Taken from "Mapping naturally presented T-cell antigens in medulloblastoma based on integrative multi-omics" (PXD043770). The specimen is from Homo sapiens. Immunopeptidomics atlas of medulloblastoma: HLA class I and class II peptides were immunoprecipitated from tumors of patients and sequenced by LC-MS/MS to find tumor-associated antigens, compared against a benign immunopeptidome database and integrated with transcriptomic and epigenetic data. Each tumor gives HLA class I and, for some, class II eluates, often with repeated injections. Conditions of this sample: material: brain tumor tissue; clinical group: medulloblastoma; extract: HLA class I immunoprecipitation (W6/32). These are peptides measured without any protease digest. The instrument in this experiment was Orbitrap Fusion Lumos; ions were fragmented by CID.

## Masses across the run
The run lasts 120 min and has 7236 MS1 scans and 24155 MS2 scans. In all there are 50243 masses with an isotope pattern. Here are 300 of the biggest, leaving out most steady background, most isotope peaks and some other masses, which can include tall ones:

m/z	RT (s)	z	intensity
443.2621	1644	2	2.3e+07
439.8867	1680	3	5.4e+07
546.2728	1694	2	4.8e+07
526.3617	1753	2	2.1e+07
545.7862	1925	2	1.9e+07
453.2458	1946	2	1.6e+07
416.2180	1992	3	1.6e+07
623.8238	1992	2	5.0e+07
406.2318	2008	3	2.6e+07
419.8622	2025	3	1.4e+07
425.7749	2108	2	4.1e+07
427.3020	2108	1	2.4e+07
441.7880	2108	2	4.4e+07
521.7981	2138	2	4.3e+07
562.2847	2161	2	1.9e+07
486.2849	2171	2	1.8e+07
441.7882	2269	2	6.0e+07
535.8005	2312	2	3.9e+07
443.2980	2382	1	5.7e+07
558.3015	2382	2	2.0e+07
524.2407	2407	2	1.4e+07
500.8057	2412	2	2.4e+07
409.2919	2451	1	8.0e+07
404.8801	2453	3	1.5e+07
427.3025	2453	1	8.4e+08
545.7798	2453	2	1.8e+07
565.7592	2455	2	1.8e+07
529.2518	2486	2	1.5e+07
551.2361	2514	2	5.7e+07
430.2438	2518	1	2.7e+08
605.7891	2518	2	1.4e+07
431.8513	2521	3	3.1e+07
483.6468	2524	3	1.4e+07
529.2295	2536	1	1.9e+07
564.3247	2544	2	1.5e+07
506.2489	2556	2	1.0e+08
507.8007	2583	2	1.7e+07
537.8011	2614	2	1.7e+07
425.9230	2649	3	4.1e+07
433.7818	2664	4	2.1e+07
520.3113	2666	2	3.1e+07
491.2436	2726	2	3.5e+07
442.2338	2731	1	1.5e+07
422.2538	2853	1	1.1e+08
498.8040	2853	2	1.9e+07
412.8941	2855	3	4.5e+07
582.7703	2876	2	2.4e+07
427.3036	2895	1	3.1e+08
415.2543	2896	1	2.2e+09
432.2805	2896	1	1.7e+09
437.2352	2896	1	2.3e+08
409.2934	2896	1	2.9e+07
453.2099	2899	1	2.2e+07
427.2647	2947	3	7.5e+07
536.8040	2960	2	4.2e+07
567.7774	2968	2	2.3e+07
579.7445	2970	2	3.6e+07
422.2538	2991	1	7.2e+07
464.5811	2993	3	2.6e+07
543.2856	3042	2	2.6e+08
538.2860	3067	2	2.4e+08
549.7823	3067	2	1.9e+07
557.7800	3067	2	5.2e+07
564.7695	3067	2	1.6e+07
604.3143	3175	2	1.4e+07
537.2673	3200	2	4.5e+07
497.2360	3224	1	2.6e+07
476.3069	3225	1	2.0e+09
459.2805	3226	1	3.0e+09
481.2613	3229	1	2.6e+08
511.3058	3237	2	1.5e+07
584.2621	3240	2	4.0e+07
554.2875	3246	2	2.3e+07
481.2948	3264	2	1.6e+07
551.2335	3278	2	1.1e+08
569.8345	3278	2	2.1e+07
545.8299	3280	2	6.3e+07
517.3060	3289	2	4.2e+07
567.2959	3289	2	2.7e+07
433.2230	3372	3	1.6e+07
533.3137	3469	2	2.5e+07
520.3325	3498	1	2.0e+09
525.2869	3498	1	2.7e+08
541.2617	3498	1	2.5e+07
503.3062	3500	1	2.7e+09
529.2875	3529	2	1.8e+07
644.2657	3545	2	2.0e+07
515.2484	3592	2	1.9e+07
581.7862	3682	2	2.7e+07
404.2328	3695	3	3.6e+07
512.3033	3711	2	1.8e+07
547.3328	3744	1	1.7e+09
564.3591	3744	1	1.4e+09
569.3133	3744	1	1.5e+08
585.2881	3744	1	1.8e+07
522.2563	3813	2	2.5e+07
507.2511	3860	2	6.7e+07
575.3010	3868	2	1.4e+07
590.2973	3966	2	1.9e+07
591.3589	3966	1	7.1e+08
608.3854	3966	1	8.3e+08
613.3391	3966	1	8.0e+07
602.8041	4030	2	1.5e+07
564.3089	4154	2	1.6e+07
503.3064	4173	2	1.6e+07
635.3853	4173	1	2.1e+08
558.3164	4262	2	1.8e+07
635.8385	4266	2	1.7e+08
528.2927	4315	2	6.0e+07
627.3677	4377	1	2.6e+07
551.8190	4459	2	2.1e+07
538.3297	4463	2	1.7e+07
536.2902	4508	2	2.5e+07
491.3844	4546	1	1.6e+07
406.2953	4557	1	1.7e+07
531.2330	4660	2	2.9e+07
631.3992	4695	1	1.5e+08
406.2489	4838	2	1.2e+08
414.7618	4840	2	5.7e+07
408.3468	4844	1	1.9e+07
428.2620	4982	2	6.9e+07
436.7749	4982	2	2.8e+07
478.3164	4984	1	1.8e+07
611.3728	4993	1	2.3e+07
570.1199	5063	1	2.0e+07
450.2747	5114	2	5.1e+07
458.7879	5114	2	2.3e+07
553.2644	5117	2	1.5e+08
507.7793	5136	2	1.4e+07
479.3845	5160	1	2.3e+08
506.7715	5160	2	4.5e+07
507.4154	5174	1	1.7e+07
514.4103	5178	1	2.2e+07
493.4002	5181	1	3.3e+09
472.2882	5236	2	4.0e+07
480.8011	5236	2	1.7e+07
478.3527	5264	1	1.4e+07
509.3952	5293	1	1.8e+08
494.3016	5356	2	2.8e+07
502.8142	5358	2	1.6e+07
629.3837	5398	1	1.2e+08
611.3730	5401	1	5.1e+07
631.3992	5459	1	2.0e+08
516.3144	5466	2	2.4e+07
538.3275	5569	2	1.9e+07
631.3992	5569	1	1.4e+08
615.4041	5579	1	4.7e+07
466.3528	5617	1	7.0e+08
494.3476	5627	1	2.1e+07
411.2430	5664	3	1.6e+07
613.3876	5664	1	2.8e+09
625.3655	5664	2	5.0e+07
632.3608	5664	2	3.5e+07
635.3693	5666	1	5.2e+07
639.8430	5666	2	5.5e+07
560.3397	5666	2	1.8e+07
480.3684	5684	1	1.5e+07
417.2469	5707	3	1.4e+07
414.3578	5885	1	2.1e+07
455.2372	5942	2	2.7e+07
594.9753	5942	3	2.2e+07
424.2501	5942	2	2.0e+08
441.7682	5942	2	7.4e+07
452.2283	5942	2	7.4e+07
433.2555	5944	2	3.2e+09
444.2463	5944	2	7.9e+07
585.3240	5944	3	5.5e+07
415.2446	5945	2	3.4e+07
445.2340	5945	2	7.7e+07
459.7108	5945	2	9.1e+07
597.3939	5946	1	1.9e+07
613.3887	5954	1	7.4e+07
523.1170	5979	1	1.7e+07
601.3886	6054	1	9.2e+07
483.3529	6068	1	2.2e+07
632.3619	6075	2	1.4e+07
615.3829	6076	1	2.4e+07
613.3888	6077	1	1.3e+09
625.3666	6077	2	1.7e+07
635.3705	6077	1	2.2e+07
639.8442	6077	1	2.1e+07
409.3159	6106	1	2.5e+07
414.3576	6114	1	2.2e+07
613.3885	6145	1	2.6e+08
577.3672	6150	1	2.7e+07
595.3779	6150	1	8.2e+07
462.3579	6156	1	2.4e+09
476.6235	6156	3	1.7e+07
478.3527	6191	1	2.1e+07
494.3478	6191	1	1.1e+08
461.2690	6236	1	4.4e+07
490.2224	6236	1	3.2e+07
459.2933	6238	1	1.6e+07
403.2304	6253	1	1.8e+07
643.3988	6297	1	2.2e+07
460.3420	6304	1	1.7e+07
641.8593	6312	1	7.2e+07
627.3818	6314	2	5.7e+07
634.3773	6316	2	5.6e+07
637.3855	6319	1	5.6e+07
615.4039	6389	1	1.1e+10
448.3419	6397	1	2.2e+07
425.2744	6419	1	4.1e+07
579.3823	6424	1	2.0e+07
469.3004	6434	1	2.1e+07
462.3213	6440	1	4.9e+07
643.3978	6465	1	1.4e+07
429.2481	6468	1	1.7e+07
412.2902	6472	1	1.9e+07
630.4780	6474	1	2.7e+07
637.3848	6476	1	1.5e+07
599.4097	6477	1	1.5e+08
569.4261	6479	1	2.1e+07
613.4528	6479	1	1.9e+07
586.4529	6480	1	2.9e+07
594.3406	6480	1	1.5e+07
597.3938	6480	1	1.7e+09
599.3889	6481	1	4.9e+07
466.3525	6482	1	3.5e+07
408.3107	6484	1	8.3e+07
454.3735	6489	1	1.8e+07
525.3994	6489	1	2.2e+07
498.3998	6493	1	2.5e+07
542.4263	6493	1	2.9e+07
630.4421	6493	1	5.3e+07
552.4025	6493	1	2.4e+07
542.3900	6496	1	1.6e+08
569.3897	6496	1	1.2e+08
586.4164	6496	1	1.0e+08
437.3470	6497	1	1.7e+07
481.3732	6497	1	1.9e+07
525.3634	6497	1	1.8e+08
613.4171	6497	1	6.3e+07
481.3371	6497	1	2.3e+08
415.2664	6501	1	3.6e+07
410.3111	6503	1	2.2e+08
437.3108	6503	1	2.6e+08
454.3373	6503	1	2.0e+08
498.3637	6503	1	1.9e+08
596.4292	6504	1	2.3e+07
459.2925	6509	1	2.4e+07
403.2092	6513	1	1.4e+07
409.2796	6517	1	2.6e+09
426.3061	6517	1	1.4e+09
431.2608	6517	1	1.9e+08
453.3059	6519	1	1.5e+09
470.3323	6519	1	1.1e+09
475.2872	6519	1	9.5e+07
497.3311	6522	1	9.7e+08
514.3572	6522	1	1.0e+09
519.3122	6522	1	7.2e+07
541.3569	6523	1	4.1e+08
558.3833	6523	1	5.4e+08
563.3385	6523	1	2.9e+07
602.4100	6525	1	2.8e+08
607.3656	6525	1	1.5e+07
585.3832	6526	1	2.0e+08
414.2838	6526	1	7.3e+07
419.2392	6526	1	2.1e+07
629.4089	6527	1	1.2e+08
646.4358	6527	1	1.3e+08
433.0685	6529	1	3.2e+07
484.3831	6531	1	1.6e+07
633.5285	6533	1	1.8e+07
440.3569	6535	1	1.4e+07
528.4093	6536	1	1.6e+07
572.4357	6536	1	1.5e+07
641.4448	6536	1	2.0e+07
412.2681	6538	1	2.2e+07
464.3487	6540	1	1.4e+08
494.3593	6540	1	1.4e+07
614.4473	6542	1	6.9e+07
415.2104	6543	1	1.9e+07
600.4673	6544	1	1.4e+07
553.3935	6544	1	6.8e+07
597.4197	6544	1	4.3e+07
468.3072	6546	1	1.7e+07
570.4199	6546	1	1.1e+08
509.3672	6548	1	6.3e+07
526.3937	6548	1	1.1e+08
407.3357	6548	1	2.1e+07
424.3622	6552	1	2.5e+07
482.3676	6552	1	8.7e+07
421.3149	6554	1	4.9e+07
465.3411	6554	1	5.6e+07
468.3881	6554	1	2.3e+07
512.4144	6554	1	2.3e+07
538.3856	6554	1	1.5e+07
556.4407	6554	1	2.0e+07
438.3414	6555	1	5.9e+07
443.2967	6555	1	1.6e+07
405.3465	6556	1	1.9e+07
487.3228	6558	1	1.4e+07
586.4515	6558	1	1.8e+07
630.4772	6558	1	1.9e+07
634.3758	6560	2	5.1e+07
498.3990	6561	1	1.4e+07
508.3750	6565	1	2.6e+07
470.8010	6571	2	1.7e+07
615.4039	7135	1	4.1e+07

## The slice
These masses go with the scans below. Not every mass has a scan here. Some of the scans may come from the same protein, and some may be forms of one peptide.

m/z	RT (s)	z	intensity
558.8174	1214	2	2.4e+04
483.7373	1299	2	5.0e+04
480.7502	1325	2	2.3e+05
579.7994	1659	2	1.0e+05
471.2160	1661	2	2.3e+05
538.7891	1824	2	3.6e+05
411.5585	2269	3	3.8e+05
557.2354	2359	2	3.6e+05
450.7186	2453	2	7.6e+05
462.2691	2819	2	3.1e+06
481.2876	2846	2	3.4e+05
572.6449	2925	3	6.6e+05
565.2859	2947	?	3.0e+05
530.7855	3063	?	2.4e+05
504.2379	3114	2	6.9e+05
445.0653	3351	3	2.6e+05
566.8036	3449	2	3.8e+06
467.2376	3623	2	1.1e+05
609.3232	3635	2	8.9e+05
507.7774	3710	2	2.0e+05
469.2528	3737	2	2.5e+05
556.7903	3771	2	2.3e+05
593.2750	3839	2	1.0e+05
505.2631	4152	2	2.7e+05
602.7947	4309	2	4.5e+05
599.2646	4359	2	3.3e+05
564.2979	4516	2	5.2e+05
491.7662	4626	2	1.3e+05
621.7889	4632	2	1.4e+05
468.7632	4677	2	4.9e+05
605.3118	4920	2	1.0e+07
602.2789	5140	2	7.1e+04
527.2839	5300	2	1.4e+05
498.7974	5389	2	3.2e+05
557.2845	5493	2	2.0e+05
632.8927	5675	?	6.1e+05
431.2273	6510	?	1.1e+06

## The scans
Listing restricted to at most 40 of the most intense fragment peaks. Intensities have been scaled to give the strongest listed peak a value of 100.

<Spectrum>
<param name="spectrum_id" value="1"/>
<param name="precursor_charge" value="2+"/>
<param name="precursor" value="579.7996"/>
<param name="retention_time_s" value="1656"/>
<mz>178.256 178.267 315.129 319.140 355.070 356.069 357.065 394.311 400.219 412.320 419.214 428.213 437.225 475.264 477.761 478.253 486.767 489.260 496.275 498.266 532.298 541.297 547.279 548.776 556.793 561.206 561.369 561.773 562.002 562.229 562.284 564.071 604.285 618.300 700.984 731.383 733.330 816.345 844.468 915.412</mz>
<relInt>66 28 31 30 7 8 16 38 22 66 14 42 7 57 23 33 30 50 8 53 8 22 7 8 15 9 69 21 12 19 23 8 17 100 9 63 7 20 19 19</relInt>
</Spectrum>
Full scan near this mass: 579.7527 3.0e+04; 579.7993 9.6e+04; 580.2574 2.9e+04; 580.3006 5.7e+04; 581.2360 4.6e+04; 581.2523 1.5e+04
Leading candidate: GEQLIGNKHY, 99%
Matched peaks: {"315.129": "b3", "319.140": "y2", "400.219": "a4", "428.213": "b4", "437.225": "internal GNKH", "478.253": "y8-NH3^2", "486.767": "y8^2", "489.260": "b9^2", "541.297": "b5", "618.300": "y5", "731.383": "y6", "844.468": "y7"}

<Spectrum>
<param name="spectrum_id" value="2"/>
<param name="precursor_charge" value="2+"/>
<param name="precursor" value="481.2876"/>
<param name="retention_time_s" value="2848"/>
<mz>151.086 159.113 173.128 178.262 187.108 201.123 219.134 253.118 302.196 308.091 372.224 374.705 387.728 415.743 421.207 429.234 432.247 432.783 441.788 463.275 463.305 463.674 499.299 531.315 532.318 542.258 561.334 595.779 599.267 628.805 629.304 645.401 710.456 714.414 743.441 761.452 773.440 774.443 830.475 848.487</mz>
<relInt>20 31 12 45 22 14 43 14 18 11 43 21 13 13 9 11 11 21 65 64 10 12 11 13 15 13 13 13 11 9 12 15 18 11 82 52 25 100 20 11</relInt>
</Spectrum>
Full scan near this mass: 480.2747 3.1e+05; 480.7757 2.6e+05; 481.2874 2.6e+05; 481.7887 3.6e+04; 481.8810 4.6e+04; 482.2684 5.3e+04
Leading candidate: LSSLRSVSL, 99%
Matched peaks: {"173.128": "a2", "201.123": "b2", "219.134": "y2", "372.224": "b7^2", "415.743": "b8^2", "561.334": "y5", "743.441": "b7", "761.452": "y7", "830.475": "b8", "848.487": "y8"}
Likely interfering peptide: SVELVDIGK/2 at m/z 480.27, with b2 187.108, b4 429.234, y4 432.247, y5 531.315, y7 773.440

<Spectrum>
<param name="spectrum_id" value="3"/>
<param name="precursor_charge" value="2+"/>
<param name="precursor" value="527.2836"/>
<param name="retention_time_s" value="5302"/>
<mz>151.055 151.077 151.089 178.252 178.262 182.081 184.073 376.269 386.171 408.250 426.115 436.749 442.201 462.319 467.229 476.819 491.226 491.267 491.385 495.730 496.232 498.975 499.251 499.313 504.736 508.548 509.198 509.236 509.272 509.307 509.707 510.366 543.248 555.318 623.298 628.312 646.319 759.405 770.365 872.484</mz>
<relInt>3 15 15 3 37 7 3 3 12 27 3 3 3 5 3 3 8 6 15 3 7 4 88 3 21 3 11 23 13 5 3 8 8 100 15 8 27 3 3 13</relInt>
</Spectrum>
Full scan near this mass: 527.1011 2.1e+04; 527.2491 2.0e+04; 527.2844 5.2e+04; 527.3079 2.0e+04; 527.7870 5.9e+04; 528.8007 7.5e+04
Leading candidate: AAASPTFLLY, 90%
Matched peaks: {"182.081": "y1", "408.250": "y3", "499.251": "b6", "555.318": "y4", "628.312": "b7-H2O", "646.319": "b7", "759.405": "b8", "872.484": "b9"}

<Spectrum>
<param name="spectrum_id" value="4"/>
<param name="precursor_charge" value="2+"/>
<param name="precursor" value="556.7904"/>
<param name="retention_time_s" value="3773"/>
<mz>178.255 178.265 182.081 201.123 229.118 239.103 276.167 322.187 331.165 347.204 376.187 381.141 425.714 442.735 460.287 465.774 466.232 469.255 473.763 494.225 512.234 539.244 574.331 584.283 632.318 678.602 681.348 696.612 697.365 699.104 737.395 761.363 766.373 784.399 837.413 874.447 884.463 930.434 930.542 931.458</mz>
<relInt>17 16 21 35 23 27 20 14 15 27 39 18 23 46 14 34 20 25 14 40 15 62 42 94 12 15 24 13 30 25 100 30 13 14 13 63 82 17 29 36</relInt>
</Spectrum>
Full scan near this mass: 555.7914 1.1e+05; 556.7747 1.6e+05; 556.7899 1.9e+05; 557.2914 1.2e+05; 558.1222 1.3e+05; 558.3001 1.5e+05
Leading candidate: DLFYNIATR, 99%
Matched peaks: {"201.123": "a2", "229.118": "b2", "276.167": "y2", "347.204": "y3", "376.187": "b3", "442.735": "y7^2", "460.287": "y4", "539.244": "b4", "574.331": "y5", "737.395": "y6", "766.373": "b6", "837.413": "b7", "884.463": "y7"}

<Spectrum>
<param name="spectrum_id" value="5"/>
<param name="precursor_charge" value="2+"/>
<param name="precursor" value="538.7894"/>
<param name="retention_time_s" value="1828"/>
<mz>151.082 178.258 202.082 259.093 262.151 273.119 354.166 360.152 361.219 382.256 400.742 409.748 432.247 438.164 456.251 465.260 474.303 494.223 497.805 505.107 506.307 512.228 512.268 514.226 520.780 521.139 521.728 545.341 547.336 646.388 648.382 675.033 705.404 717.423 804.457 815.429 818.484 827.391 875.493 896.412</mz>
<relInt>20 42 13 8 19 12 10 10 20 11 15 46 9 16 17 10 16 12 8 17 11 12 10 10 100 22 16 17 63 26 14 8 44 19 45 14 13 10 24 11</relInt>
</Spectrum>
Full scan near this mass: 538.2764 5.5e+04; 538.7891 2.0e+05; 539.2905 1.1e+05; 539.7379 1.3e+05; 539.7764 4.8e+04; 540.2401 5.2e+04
Leading candidate: NSASATALVSR, 99%
Matched peaks: {"202.082": "b2", "262.151": "y2", "273.119": "b3", "360.152": "b4", "361.219": "y3", "474.303": "y4", "514.226": "b6-H2O", "545.341": "y5", "646.388": "y6", "717.423": "y7", "804.457": "y8", "815.429": "b9", "875.493": "y9"}

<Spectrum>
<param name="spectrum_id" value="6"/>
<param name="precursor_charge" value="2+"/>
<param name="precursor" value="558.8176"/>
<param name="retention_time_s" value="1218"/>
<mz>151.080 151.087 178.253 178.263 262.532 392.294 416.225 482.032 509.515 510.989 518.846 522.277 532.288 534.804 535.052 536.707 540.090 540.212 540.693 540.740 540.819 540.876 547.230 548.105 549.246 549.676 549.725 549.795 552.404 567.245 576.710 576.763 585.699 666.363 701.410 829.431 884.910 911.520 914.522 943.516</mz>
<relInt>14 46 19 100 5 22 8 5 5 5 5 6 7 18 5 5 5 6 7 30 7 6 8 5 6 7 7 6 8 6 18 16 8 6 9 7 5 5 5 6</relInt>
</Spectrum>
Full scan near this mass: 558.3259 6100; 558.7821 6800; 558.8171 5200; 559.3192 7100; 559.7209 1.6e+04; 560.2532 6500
Leading candidate: STARHLYLR, 70%
Matched peaks: {"416.225": "b4", "666.363": "b6", "701.410": "y5", "829.431": "b7", "911.520": "y7-NH3"}

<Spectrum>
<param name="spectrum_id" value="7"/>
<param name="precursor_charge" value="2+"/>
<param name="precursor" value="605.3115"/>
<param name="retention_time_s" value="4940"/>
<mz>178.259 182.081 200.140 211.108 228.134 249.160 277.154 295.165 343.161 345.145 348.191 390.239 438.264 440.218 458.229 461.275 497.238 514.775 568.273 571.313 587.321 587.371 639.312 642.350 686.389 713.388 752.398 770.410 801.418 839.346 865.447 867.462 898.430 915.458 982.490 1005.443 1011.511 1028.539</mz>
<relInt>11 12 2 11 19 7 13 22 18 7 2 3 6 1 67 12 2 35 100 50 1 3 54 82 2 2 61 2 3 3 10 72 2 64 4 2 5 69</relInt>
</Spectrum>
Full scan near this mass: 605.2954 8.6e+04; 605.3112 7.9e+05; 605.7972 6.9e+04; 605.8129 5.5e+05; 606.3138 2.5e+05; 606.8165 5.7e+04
Leading candidate: NLDPGAALYLY, 99%
Matched peaks: {"182.081": "y1", "200.140": "a2", "211.108": "b2-NH3", "228.134": "b2", "277.154": "y2-H2O", "295.165": "y2", "343.161": "b3", "348.191": "internal ALY", "390.239": "internal LYL", "440.218": "b4", "458.229": "y3", "461.275": "internal ALYL", "497.238": "b5", "568.273": "b6", "571.313": "y4", "639.312": "b7", "642.350": "y5", "713.388": "y6", "752.398": "b8", "770.410": "y7", "867.462": "y8", "898.430": "b9-NH3", "915.458": "b9", "982.490": "y9", "1011.511": "b10-NH3", "1028.539": "b10"}

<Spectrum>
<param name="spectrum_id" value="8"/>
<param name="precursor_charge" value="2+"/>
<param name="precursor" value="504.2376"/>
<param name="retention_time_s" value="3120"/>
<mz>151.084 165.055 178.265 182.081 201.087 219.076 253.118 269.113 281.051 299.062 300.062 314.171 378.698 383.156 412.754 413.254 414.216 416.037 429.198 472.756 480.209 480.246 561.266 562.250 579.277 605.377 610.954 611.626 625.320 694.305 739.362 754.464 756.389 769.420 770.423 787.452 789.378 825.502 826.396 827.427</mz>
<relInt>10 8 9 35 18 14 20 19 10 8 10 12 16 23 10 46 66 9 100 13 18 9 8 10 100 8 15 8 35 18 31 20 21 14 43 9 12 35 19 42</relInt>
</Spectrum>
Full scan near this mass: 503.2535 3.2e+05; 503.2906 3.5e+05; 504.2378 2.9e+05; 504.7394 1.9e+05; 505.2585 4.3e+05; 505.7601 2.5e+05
Leading candidate: AELDPVNSY, 99%
Matched peaks: {"182.081": "y1", "201.087": "b2", "269.113": "y2", "314.171": "b3", "383.156": "y3", "429.198": "b4", "561.266": "y5-H2O", "562.250": "y5-NH3", "579.277": "y5", "625.320": "b6", "694.305": "y6", "739.362": "b7", "789.378": "y7-H2O", "826.396": "b8"}

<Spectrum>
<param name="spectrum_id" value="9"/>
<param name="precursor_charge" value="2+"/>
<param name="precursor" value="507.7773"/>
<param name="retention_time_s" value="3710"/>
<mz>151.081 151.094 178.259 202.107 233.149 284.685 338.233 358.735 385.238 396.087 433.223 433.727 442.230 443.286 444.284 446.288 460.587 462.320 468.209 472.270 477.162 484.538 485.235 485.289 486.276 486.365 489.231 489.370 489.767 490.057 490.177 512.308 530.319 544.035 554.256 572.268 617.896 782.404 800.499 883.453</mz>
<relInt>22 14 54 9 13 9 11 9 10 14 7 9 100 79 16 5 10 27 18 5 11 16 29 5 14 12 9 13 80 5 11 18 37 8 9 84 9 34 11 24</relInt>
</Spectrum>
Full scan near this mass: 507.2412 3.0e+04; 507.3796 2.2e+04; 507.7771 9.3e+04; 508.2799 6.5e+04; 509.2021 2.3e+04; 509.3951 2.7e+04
Leading candidate: QEQVSPLTL, 98%
Matched peaks: {"233.149": "y2", "443.286": "y4", "468.209": "b4-NH3", "485.235": "b4", "512.308": "y5-H2O", "530.319": "y5", "554.256": "b5-H2O", "572.268": "b5", "782.404": "b7", "883.453": "b8"}

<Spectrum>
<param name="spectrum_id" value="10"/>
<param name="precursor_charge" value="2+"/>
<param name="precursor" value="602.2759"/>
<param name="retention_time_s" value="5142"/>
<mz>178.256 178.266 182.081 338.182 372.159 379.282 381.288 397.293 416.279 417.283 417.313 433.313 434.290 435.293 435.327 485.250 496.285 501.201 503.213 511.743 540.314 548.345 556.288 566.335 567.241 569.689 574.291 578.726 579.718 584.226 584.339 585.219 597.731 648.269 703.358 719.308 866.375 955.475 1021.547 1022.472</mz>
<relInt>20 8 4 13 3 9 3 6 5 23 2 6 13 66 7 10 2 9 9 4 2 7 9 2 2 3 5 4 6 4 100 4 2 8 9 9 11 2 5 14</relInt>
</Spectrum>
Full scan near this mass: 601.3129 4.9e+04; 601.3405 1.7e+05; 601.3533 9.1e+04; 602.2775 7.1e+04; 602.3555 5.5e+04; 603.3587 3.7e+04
Leading candidate: (pyro)-QM(ox)LEFAFRY, 90%
Matched peaks: {"182.081": "y1", "338.182": "y2", "372.159": "b3", "485.250": "y3", "501.201": "b4", "511.743": "b8^2", "556.288": "y4", "648.269": "b5", "703.358": "y5", "719.308": "b6", "866.375": "b7", "1022.472": "b8"}

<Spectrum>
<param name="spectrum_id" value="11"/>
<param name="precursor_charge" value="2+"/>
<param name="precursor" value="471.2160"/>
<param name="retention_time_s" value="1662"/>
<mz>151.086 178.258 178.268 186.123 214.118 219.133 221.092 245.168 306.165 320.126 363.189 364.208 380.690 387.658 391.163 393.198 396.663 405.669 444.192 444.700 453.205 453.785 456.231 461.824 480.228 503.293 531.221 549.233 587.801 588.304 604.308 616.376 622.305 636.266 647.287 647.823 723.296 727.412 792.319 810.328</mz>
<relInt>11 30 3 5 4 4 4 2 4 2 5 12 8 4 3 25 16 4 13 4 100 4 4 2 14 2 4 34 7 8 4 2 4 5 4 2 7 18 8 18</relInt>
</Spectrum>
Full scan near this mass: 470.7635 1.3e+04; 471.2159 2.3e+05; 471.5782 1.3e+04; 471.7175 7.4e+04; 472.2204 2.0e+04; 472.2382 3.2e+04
Leading candidate: M(ox)ATAASSSSL, 99%
Matched peaks: {"219.133": "y2", "306.165": "y3", "320.126": "b3", "391.163": "b4", "393.198": "y4", "444.192": "b5-H2O", "480.228": "y5", "531.221": "b6-H2O", "549.233": "b6", "622.305": "y7", "636.266": "b7", "723.296": "b8", "792.319": "b9-H2O", "810.328": "b9"}

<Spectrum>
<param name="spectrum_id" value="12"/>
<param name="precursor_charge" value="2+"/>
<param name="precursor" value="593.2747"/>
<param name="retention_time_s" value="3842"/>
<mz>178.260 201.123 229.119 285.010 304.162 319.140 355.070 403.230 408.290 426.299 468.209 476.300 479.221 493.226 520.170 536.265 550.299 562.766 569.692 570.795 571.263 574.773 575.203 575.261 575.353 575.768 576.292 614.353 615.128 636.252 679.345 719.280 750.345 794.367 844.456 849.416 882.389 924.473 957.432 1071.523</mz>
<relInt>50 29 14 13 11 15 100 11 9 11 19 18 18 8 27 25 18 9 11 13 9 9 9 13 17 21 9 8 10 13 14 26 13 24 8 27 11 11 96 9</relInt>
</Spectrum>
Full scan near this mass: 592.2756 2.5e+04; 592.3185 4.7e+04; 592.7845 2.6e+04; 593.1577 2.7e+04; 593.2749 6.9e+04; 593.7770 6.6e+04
Leading candidate: DIYDEFVER, 99%
Matched peaks: {"201.123": "a2", "229.119": "b2", "304.162": "y2", "403.230": "y3", "479.221": "y7^2", "550.299": "y4", "636.252": "b5", "679.345": "y5", "794.367": "y6", "882.389": "b7", "957.432": "y7"}

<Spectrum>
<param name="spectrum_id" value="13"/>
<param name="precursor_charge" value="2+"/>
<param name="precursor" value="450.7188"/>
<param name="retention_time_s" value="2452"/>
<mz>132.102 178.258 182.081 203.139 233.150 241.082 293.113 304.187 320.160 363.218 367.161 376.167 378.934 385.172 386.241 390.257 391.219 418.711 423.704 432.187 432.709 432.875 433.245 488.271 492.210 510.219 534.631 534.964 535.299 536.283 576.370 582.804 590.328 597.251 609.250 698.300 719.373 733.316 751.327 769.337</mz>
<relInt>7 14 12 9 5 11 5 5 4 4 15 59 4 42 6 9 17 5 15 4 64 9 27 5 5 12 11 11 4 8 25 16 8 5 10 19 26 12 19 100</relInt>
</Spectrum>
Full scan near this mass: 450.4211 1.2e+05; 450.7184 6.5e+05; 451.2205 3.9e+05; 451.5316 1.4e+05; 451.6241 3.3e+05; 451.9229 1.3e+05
Leading candidate: EEGPPSTAI, 99%
Matched peaks: {"132.102": "y1", "203.139": "y2", "241.082": "b2-H2O", "304.187": "y3", "391.219": "y4", "488.271": "y5", "492.210": "b5-H2O", "510.219": "b5", "597.251": "b6", "698.300": "b7", "751.327": "b8-H2O", "769.337": "b8"}

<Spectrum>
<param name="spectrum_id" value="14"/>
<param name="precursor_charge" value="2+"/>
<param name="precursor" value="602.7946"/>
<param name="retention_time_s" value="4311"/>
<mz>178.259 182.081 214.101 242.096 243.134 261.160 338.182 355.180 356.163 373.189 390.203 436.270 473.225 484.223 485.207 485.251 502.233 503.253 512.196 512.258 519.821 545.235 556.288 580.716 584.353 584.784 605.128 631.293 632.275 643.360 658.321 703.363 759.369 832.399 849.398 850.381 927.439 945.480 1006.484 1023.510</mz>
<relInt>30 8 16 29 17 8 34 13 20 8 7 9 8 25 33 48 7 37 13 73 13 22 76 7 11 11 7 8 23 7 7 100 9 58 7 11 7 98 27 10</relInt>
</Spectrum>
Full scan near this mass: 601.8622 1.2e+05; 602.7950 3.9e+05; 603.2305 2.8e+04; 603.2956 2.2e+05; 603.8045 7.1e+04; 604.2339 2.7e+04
Against scan 10, this peptide measures about 1.04 Da heavier. Recurring here: that scan's y1, y2, y3, y4 and y5. Shifted by that mass, divided by the ion's charge: scan 10's b3 to 373.189, b4 to 502.233, b8 to 1023.510, b8^2 to 512.258.
Leading candidate: QMLEFAFRY, 99%
Matched peaks: {"182.081": "y1", "242.096": "b2-H2O", "243.134": "internal LE", "338.182": "y2", "355.180": "b3-H2O", "356.163": "b3-NH3", "373.189": "b3", "390.203": "internal LEF", "484.223": "b4-H2O", "485.207": "b4-NH3", "485.251": "y3", "502.233": "b4", "503.253": "b8-H2O^2", "512.258": "b8^2", "556.288": "y4", "631.293": "b5-H2O", "632.275": "b5-NH3", "703.363": "y5", "832.399": "y6", "849.398": "b7-H2O", "850.381": "b7-NH3", "945.480": "y7", "1006.484": "b8-NH3", "1023.510": "b8"}

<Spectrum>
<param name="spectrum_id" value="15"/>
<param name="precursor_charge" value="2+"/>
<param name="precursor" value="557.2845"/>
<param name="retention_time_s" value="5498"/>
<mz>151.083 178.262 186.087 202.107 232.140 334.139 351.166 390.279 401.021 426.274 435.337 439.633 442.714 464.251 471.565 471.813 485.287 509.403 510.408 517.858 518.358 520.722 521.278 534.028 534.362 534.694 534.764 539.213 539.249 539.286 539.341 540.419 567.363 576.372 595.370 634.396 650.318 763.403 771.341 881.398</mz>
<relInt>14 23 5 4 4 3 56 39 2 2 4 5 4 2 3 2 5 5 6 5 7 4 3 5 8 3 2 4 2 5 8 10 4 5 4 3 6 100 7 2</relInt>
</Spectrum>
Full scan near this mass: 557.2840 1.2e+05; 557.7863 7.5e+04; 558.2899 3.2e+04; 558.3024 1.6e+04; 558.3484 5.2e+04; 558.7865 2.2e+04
Leading candidate: YFPELIANF, 90%
Matched peaks: {"186.087": "internal AN", "334.139": "y3-NH3", "351.166": "y3", "464.251": "y4", "650.318": "b5", "763.403": "b6"}

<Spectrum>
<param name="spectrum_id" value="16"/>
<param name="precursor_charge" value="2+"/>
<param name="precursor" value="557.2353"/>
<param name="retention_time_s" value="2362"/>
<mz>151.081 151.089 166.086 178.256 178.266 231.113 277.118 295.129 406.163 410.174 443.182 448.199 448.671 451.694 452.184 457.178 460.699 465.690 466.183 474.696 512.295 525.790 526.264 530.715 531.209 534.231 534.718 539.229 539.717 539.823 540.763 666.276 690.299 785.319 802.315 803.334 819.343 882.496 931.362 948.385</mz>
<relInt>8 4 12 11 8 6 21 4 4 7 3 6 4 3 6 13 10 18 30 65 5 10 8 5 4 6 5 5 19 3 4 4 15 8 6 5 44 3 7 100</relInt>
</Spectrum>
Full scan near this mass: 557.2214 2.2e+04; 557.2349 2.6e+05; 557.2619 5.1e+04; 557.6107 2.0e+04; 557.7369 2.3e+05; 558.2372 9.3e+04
Leading candidate: YFHNQEEF, 99%
Matched peaks: {"166.086": "y1", "277.118": "y2-H2O", "295.129": "y2", "406.163": "y3-H2O", "410.174": "b6^2", "448.199": "b3", "465.690": "b7-H2O^2", "466.183": "b7-NH3^2", "474.696": "b7^2", "666.276": "y5", "690.299": "b5", "785.319": "y6-H2O", "802.315": "b6-NH3", "803.334": "y6", "819.343": "b6", "931.362": "b7-NH3", "948.385": "b7"}

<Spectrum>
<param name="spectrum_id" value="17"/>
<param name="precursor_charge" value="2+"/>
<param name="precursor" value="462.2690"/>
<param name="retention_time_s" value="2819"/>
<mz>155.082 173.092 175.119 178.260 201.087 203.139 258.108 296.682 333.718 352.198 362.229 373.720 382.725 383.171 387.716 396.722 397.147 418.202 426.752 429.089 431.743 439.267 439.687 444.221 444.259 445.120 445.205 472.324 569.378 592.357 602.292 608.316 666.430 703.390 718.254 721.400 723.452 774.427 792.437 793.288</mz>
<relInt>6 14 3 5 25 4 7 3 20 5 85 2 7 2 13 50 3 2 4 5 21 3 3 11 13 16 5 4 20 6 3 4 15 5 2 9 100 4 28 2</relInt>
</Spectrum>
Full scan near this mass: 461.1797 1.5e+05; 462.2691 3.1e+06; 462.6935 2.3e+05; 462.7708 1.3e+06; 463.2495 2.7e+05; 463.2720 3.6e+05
Leading candidate: AEGPPRLAI, 99%
Matched peaks: {"155.082": "internal GP", "173.092": "a2", "201.087": "b2", "203.139": "y2", "258.108": "b3", "333.718": "y6^2", "352.198": "b7-H2O^2", "362.229": "y7^2", "387.716": "b8-H2O^2", "396.722": "b8^2", "426.752": "y8^2", "472.324": "y4", "569.378": "y5", "608.316": "b6", "666.430": "y6", "703.390": "b7-H2O", "721.400": "b7", "723.452": "y7", "774.427": "b8-H2O", "792.437": "b8"}

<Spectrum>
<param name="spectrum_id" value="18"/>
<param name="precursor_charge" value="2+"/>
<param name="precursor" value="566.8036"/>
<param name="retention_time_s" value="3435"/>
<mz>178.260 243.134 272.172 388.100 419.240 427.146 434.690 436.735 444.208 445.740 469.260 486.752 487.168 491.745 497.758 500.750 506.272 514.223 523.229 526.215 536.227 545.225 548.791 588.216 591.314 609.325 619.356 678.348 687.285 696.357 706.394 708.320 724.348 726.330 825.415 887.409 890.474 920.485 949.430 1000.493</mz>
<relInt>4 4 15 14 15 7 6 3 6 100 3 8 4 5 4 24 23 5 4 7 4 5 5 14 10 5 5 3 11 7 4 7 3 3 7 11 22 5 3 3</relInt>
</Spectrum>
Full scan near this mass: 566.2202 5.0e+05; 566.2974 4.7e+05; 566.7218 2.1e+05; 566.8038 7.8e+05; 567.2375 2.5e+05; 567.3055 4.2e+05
Leading candidate: unassigned

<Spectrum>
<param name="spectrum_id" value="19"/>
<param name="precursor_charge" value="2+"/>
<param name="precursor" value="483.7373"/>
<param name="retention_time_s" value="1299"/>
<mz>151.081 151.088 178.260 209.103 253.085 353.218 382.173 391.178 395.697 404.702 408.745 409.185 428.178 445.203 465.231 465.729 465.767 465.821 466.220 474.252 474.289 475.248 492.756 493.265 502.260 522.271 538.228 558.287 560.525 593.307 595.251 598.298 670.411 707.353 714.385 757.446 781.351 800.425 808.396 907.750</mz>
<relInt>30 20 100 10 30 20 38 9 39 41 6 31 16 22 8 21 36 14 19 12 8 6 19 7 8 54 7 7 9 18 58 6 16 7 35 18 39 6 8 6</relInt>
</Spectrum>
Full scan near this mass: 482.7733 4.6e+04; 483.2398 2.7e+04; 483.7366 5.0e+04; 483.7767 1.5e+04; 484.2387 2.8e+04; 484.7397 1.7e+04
Leading candidate: SATNALRSM(ox), 99%
Matched peaks: {"253.085": "y2", "391.178": "y3-H2O", "395.697": "y7-H2O^2", "404.702": "y7^2", "409.185": "y3", "428.178": "b5-NH3", "445.203": "b5", "522.271": "y4", "558.287": "b6", "593.307": "y5", "707.353": "y6", "714.385": "b7", "808.396": "y7"}
Likely interfering peptide: IASVGSREM(ox)/2 at m/z 483.24, with y4 538.228, y5 595.251, y7 781.351, b8 800.425

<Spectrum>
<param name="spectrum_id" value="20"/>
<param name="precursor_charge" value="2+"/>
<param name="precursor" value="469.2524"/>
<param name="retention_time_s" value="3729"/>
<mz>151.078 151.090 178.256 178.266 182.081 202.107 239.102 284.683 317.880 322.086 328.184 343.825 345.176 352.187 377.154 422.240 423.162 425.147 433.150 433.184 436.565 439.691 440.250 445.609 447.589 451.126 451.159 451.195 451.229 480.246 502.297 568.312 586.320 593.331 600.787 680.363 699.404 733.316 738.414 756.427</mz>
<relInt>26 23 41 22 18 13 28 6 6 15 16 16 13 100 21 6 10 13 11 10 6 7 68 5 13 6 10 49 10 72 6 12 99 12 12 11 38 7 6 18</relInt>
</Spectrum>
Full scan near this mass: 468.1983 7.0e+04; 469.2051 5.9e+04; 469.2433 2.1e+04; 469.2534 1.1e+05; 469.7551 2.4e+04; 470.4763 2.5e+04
Leading candidate: GVTSLQLGY, 99%
Matched peaks: {"182.081": "y1", "239.102": "y2", "345.176": "b4", "352.187": "y3", "440.250": "b5-H2O", "480.246": "y4", "568.312": "b6-H2O", "586.320": "b6", "593.331": "y5", "680.363": "y6", "699.404": "b7", "738.414": "b8-H2O", "756.427": "b8"}

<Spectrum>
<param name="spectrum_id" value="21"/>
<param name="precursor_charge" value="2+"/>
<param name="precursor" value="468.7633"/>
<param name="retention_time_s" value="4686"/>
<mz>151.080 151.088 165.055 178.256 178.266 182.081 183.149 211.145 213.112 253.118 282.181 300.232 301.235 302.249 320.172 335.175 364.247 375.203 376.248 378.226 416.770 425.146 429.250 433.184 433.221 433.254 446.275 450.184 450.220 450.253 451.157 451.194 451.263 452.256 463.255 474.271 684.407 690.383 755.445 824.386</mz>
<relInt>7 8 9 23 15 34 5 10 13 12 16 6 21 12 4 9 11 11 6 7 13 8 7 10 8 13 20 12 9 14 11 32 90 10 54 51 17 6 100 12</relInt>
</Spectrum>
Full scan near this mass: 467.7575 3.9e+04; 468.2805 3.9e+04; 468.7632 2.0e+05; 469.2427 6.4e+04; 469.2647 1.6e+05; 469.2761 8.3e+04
Leading candidate: FVGGLPLAY, 99%
Matched peaks: {"182.081": "y1", "253.118": "y2", "282.181": "internal PLA", "446.275": "a5", "463.255": "y4", "474.271": "b5", "684.407": "b7", "690.383": "y7", "755.445": "b8"}

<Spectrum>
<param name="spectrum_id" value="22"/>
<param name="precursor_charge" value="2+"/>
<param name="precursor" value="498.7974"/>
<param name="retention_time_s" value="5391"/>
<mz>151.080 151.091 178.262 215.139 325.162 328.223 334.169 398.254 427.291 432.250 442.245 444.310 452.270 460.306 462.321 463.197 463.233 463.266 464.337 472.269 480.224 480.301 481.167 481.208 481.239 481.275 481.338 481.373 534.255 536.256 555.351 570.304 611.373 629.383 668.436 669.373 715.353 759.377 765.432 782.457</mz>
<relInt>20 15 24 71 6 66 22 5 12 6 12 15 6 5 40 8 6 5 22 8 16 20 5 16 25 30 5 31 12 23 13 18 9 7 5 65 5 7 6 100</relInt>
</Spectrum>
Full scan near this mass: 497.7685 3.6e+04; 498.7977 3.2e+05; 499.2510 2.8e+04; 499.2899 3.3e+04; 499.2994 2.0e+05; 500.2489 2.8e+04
Leading candidate: AAWLQVLPV, 99%
Matched peaks: {"215.139": "y2", "328.223": "y3", "427.291": "y4", "442.245": "b4", "555.351": "y5", "570.304": "b5", "668.436": "y6", "669.373": "b6", "765.432": "b7-NH3", "782.457": "b7"}

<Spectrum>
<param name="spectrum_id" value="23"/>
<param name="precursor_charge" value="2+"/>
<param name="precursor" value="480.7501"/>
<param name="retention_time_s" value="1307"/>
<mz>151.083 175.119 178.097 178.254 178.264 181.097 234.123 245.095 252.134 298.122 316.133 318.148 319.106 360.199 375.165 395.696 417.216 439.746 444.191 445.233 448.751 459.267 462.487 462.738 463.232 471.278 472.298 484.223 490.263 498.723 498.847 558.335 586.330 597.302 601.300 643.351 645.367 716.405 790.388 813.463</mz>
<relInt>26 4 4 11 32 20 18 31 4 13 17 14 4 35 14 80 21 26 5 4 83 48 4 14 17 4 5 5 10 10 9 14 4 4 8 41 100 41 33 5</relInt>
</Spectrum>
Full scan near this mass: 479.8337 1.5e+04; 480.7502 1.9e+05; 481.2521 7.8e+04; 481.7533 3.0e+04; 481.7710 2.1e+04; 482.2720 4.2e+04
Leading candidate: M(ox)PASVVGQR, 99%
Matched peaks: {"175.119": "y1", "181.097": "b2-CH4SO", "245.095": "b2", "252.134": "b3-CH4SO", "298.122": "b3-H2O", "316.133": "b3", "360.199": "y3", "448.751": "precursor-CH4SO^2", "459.267": "y4", "484.223": "b5-H2O", "558.335": "y5", "601.300": "b6", "645.367": "y6", "716.405": "y7", "813.463": "y8"}
Likely interfering peptide: AVM(ox)GNPVTR/2 at m/z 480.75, with b3 318.148, y5 586.330, y6 643.351, y7 790.388

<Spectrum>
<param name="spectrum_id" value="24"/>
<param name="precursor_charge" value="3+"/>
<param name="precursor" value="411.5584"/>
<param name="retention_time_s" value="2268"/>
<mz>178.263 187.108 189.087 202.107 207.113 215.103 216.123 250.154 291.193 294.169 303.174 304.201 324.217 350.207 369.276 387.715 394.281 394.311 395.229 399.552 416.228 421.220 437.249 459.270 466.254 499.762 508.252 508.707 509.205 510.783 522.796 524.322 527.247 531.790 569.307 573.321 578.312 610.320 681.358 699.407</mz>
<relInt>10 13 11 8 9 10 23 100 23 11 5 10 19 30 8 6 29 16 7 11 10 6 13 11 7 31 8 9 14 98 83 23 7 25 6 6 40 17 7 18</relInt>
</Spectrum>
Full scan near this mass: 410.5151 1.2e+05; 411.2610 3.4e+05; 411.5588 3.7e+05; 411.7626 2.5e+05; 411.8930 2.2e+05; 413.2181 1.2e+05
Leading candidate: unidentified

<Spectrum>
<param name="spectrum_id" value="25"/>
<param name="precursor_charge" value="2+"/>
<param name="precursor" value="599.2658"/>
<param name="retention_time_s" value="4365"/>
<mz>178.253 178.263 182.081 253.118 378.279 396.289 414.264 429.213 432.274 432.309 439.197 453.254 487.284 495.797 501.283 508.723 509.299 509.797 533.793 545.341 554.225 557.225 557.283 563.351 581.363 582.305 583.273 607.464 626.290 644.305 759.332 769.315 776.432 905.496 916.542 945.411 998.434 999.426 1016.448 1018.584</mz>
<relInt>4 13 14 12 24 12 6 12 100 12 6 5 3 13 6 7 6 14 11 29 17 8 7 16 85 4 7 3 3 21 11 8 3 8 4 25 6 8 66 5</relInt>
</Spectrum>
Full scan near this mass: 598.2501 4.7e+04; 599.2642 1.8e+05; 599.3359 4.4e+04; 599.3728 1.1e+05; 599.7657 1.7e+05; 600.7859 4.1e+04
Leading candidate: WIESQDWAY, 99%
Matched peaks: {"182.081": "y1", "253.118": "y2", "429.213": "b3", "439.197": "y3", "554.225": "y4", "626.290": "b5-H2O", "644.305": "b5", "759.332": "b6", "769.315": "y6", "945.411": "b7", "998.434": "b8-H2O", "999.426": "b8-NH3", "1016.448": "b8"}

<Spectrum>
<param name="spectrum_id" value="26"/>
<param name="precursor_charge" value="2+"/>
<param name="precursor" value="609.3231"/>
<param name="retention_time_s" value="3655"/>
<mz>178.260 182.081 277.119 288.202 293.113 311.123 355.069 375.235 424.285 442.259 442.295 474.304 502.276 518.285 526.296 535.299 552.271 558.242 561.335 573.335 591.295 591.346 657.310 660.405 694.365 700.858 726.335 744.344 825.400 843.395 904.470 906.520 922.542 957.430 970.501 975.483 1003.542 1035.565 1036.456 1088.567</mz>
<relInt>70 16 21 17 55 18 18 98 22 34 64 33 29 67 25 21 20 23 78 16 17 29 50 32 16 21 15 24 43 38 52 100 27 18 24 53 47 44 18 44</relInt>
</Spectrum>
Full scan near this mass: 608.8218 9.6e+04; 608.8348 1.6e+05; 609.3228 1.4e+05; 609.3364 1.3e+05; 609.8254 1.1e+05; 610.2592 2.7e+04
Leading candidate: DVVDEVSVSLR, 99%
Matched peaks: {"288.202": "y2", "375.235": "y3", "474.304": "y4", "502.276": "y9^2", "558.242": "b5", "561.335": "y5", "657.310": "b6", "660.405": "y6", "726.335": "b7-H2O", "744.344": "b7", "825.400": "b8-H2O", "904.470": "y8", "1003.542": "y9"}
Likely interfering peptide: VFQYRLVEY/2 at m/z 608.82, with y1 182.081, y2 311.123, b5 694.365, b7 906.520, y7 970.501, b8 1035.565

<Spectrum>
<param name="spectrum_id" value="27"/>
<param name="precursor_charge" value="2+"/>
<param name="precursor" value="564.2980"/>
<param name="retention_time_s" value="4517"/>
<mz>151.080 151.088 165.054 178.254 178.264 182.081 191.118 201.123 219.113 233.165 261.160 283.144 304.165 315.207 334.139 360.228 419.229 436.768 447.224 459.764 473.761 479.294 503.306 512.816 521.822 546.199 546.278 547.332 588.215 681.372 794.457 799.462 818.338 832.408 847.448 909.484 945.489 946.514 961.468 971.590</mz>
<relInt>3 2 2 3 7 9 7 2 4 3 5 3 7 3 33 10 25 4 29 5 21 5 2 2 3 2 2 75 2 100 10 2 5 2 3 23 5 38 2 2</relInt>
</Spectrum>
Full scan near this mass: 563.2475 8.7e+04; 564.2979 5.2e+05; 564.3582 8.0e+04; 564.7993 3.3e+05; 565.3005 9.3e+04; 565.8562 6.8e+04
Leading candidate: AFDIPRFVY, 99%
Matched peaks: {"182.081": "y1", "191.118": "a2", "219.113": "b2", "334.139": "b3", "419.229": "a4", "447.224": "b4", "473.761": "b8^2", "681.372": "y5", "794.457": "y6", "847.448": "b7", "909.484": "y7", "946.514": "b8"}

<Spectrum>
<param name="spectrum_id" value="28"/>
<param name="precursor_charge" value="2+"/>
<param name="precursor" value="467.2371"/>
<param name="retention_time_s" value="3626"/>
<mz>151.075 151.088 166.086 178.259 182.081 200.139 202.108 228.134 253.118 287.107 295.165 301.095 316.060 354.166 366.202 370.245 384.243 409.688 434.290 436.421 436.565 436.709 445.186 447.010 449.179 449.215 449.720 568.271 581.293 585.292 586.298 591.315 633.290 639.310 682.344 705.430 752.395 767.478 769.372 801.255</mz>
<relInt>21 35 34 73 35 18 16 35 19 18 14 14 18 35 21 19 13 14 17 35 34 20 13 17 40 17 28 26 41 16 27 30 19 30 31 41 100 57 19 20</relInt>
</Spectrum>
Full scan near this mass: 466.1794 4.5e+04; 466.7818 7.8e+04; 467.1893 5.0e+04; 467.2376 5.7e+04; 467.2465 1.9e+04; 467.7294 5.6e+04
Relative to scan 7, the neutral mass is about 276.15 Da lighter. The peaks in common include scan 7's b2, b6, b7, b8, y1 and y2. Shifted by that mass: scan 7's y5 to 366.202 (y3 here), y8 to 591.315 (y6 here).
Leading candidate: NLDPGAALY, 98%
Matched peaks: {"182.081": "y1", "200.139": "a2", "228.134": "b2", "295.165": "y2", "366.202": "y3", "568.271": "b6", "591.315": "y6", "639.310": "b7", "752.395": "b8"}
Likely interfering peptide: SEGPPLTSF/2 at m/z 467.73, with y1 166.086, y2 253.118, y3 354.166, b6 581.293, b7 682.344, b8 769.372

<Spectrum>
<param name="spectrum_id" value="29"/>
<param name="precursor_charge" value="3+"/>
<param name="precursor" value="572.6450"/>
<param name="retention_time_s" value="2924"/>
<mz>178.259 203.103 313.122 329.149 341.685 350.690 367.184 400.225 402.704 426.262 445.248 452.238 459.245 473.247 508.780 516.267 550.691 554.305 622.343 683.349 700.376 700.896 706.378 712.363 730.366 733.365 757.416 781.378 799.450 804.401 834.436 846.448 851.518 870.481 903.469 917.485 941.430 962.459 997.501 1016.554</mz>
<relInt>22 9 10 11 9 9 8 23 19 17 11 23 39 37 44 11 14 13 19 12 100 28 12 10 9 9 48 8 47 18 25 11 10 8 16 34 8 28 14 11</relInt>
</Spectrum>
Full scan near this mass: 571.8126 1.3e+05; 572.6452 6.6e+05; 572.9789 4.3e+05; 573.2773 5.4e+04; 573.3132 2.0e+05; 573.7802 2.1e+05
Leading candidate: LPGDHVNIAVQVRGGPS, 90%
Matched peaks: {"203.103": "y2", "341.685": "y7-H2O^2", "350.690": "y7^2", "367.184": "b7^2", "400.225": "y8^2", "459.245": "b9^2", "473.247": "y5", "508.780": "b10^2", "554.305": "y6-H2O", "622.343": "b12^2", "683.349": "y7-NH3", "700.376": "y7", "733.365": "b7", "757.416": "b15^2", "799.450": "y8", "846.448": "b8", "870.481": "y9", "917.485": "b9", "1016.554": "b10"}

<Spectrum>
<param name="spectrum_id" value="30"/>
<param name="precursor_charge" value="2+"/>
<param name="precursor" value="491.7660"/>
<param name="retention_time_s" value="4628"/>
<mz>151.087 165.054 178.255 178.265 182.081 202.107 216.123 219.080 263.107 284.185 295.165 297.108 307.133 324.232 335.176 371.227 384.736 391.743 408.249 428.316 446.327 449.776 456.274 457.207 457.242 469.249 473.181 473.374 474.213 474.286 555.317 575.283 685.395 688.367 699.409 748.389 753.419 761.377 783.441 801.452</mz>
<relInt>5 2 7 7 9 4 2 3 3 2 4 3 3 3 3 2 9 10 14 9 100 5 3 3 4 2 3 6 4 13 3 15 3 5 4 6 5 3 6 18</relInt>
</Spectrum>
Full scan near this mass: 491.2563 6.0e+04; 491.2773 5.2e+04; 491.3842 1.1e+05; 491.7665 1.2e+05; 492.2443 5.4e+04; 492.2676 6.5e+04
Relative to scan 3, the neutral mass is about 71.04 Da lighter. The peaks in common include scan 3's y1, y3 and y4. Moved by the same mass: scan 3's b7 to 575.283 (b6 here), b8 to 688.367 (b7 here), b9 to 801.452 (b8 here).
Leading candidate: AASPTFLLY, 98%
Matched peaks: {"182.081": "y1", "295.165": "y2", "408.249": "y3", "555.317": "y4", "575.283": "b6", "688.367": "b7", "753.419": "y6", "783.441": "b8-H2O", "801.452": "b8"}

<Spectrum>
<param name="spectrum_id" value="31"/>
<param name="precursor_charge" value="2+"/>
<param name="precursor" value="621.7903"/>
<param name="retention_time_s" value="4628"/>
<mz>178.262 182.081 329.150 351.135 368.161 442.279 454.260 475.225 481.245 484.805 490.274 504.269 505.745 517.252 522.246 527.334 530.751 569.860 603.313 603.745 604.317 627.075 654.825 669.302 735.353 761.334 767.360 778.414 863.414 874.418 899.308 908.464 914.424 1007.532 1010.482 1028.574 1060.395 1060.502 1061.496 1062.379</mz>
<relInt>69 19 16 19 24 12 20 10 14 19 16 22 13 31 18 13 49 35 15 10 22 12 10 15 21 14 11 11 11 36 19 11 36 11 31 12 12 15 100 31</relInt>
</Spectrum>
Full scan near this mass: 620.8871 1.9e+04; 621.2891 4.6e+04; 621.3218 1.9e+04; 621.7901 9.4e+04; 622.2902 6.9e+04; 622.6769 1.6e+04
Leading candidate: MTFQMKFFY, 99%
Matched peaks: {"182.081": "y1", "329.150": "y2", "505.745": "y7^2", "522.246": "b8-H2O^2", "604.317": "y4", "735.353": "y5", "767.360": "b6", "863.414": "y6", "914.424": "b7", "1010.482": "y7", "1061.496": "b8"}

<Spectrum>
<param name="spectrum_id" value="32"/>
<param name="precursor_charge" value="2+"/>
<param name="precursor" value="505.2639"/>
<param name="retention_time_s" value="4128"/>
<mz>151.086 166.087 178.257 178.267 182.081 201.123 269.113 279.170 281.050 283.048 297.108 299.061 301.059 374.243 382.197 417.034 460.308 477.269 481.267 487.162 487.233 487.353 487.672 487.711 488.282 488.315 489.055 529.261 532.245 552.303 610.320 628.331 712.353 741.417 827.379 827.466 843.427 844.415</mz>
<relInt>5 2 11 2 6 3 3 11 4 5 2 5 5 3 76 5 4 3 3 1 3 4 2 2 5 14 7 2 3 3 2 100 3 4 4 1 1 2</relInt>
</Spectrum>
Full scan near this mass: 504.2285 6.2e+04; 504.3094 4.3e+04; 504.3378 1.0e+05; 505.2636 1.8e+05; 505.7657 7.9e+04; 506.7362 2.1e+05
Leading candidate: SELQAVLSY, 99%
Matched peaks: {"182.081": "y1", "201.123": "internal LS", "269.113": "y2", "382.197": "y3", "481.267": "y4", "529.261": "b5", "552.303": "y5", "610.320": "b6-H2O", "628.331": "b6", "741.417": "b7"}

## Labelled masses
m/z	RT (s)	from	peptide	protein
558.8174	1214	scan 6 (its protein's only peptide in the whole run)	STARHLYLR (uncertain)	RPS19, if the peptide is right (rests on one peptide)
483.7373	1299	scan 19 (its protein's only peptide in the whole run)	SATNALRSM(ox)	SNRPA (rests on one peptide)
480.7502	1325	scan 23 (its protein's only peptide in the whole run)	M(ox)PASVVGQR	PHF21A (rests on one peptide)
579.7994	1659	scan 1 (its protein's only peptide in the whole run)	GEQLIGNKHY	MCF2L (rests on one peptide)
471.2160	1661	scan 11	M(ox)ATAASSSSL	ACTB (or a close relative)
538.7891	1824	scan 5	NSASATALVSR	GATAD2A
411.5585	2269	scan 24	not assigned	-
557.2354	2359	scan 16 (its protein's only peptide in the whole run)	YFHNQEEF	HLA-DRB3 (rests on one peptide)
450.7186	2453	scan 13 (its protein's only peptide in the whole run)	EEGPPSTAI	MAP1A (rests on one peptide)
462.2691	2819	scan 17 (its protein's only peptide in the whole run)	AEGPPRLAI	MLF2 (rests on one peptide)
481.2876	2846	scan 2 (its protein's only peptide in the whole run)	LSSLRSVSL	NRROS (rests on one peptide)
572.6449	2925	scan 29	LPGDHVNIAVQVRGGPS	IGFBPL1
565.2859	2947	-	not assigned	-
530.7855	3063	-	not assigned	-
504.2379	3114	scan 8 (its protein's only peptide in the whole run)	AELDPVNSY	ZNF516 (rests on one peptide)
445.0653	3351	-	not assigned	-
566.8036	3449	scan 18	not assigned	-
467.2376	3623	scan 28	NLDPGAALY	BARHL1
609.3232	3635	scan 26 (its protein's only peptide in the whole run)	DVVDEVSVSLR	RHOBTB1 (rests on one peptide)
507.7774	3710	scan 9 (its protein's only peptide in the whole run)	QEQVSPLTL	SERPINF2 (rests on one peptide)
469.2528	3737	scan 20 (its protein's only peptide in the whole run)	GVTSLQLGY	PATZ1 (rests on one peptide)
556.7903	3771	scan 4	DLFYNIATR	MLH1
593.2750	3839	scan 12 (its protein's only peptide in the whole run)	DIYDEFVER	ALDH2 (rests on one peptide)
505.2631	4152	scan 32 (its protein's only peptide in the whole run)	SELQAVLSY	RETSAT (rests on one peptide)
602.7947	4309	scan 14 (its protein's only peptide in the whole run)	QMLEFAFRY	TAF9B (or a close relative) (rests on one peptide)
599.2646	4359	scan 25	WIESQDWAY	STAT3
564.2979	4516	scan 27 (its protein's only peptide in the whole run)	AFDIPRFVY	POLE2 (rests on one peptide)
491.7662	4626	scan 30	AASPTFLLY	CD8A
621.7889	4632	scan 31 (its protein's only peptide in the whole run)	MTFQMKFFY	TRAM1L1 (or a close relative) (rests on one peptide)
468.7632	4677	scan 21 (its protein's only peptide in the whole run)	FVGGLPLAY	TMEM175 (rests on one peptide)
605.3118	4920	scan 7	NLDPGAALYLY	BARHL1
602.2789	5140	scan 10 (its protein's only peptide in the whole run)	(pyro)-QM(ox)LEFAFRY	TAF9B (or a close relative) (rests on one peptide)
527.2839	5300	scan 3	AAASPTFLLY	CD8A
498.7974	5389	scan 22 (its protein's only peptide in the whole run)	AAWLQVLPV	TMEM87A (rests on one peptide)
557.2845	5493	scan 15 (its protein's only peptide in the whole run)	YFPELIANF	SLC25A46 (rests on one peptide)
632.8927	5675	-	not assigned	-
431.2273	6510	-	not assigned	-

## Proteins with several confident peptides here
- Scans 3 and 30: 2 peptides of T-cell surface glycoprotein CD8 alpha chain (CD8A, P01732). These scans cover residues 63-72 of its 235 residues.
- Scans 7 and 28: 2 peptides of BarH-like 1 homeobox protein (BARHL1, Q9BZE3). These scans cover residues 270-280 of its 327 residues.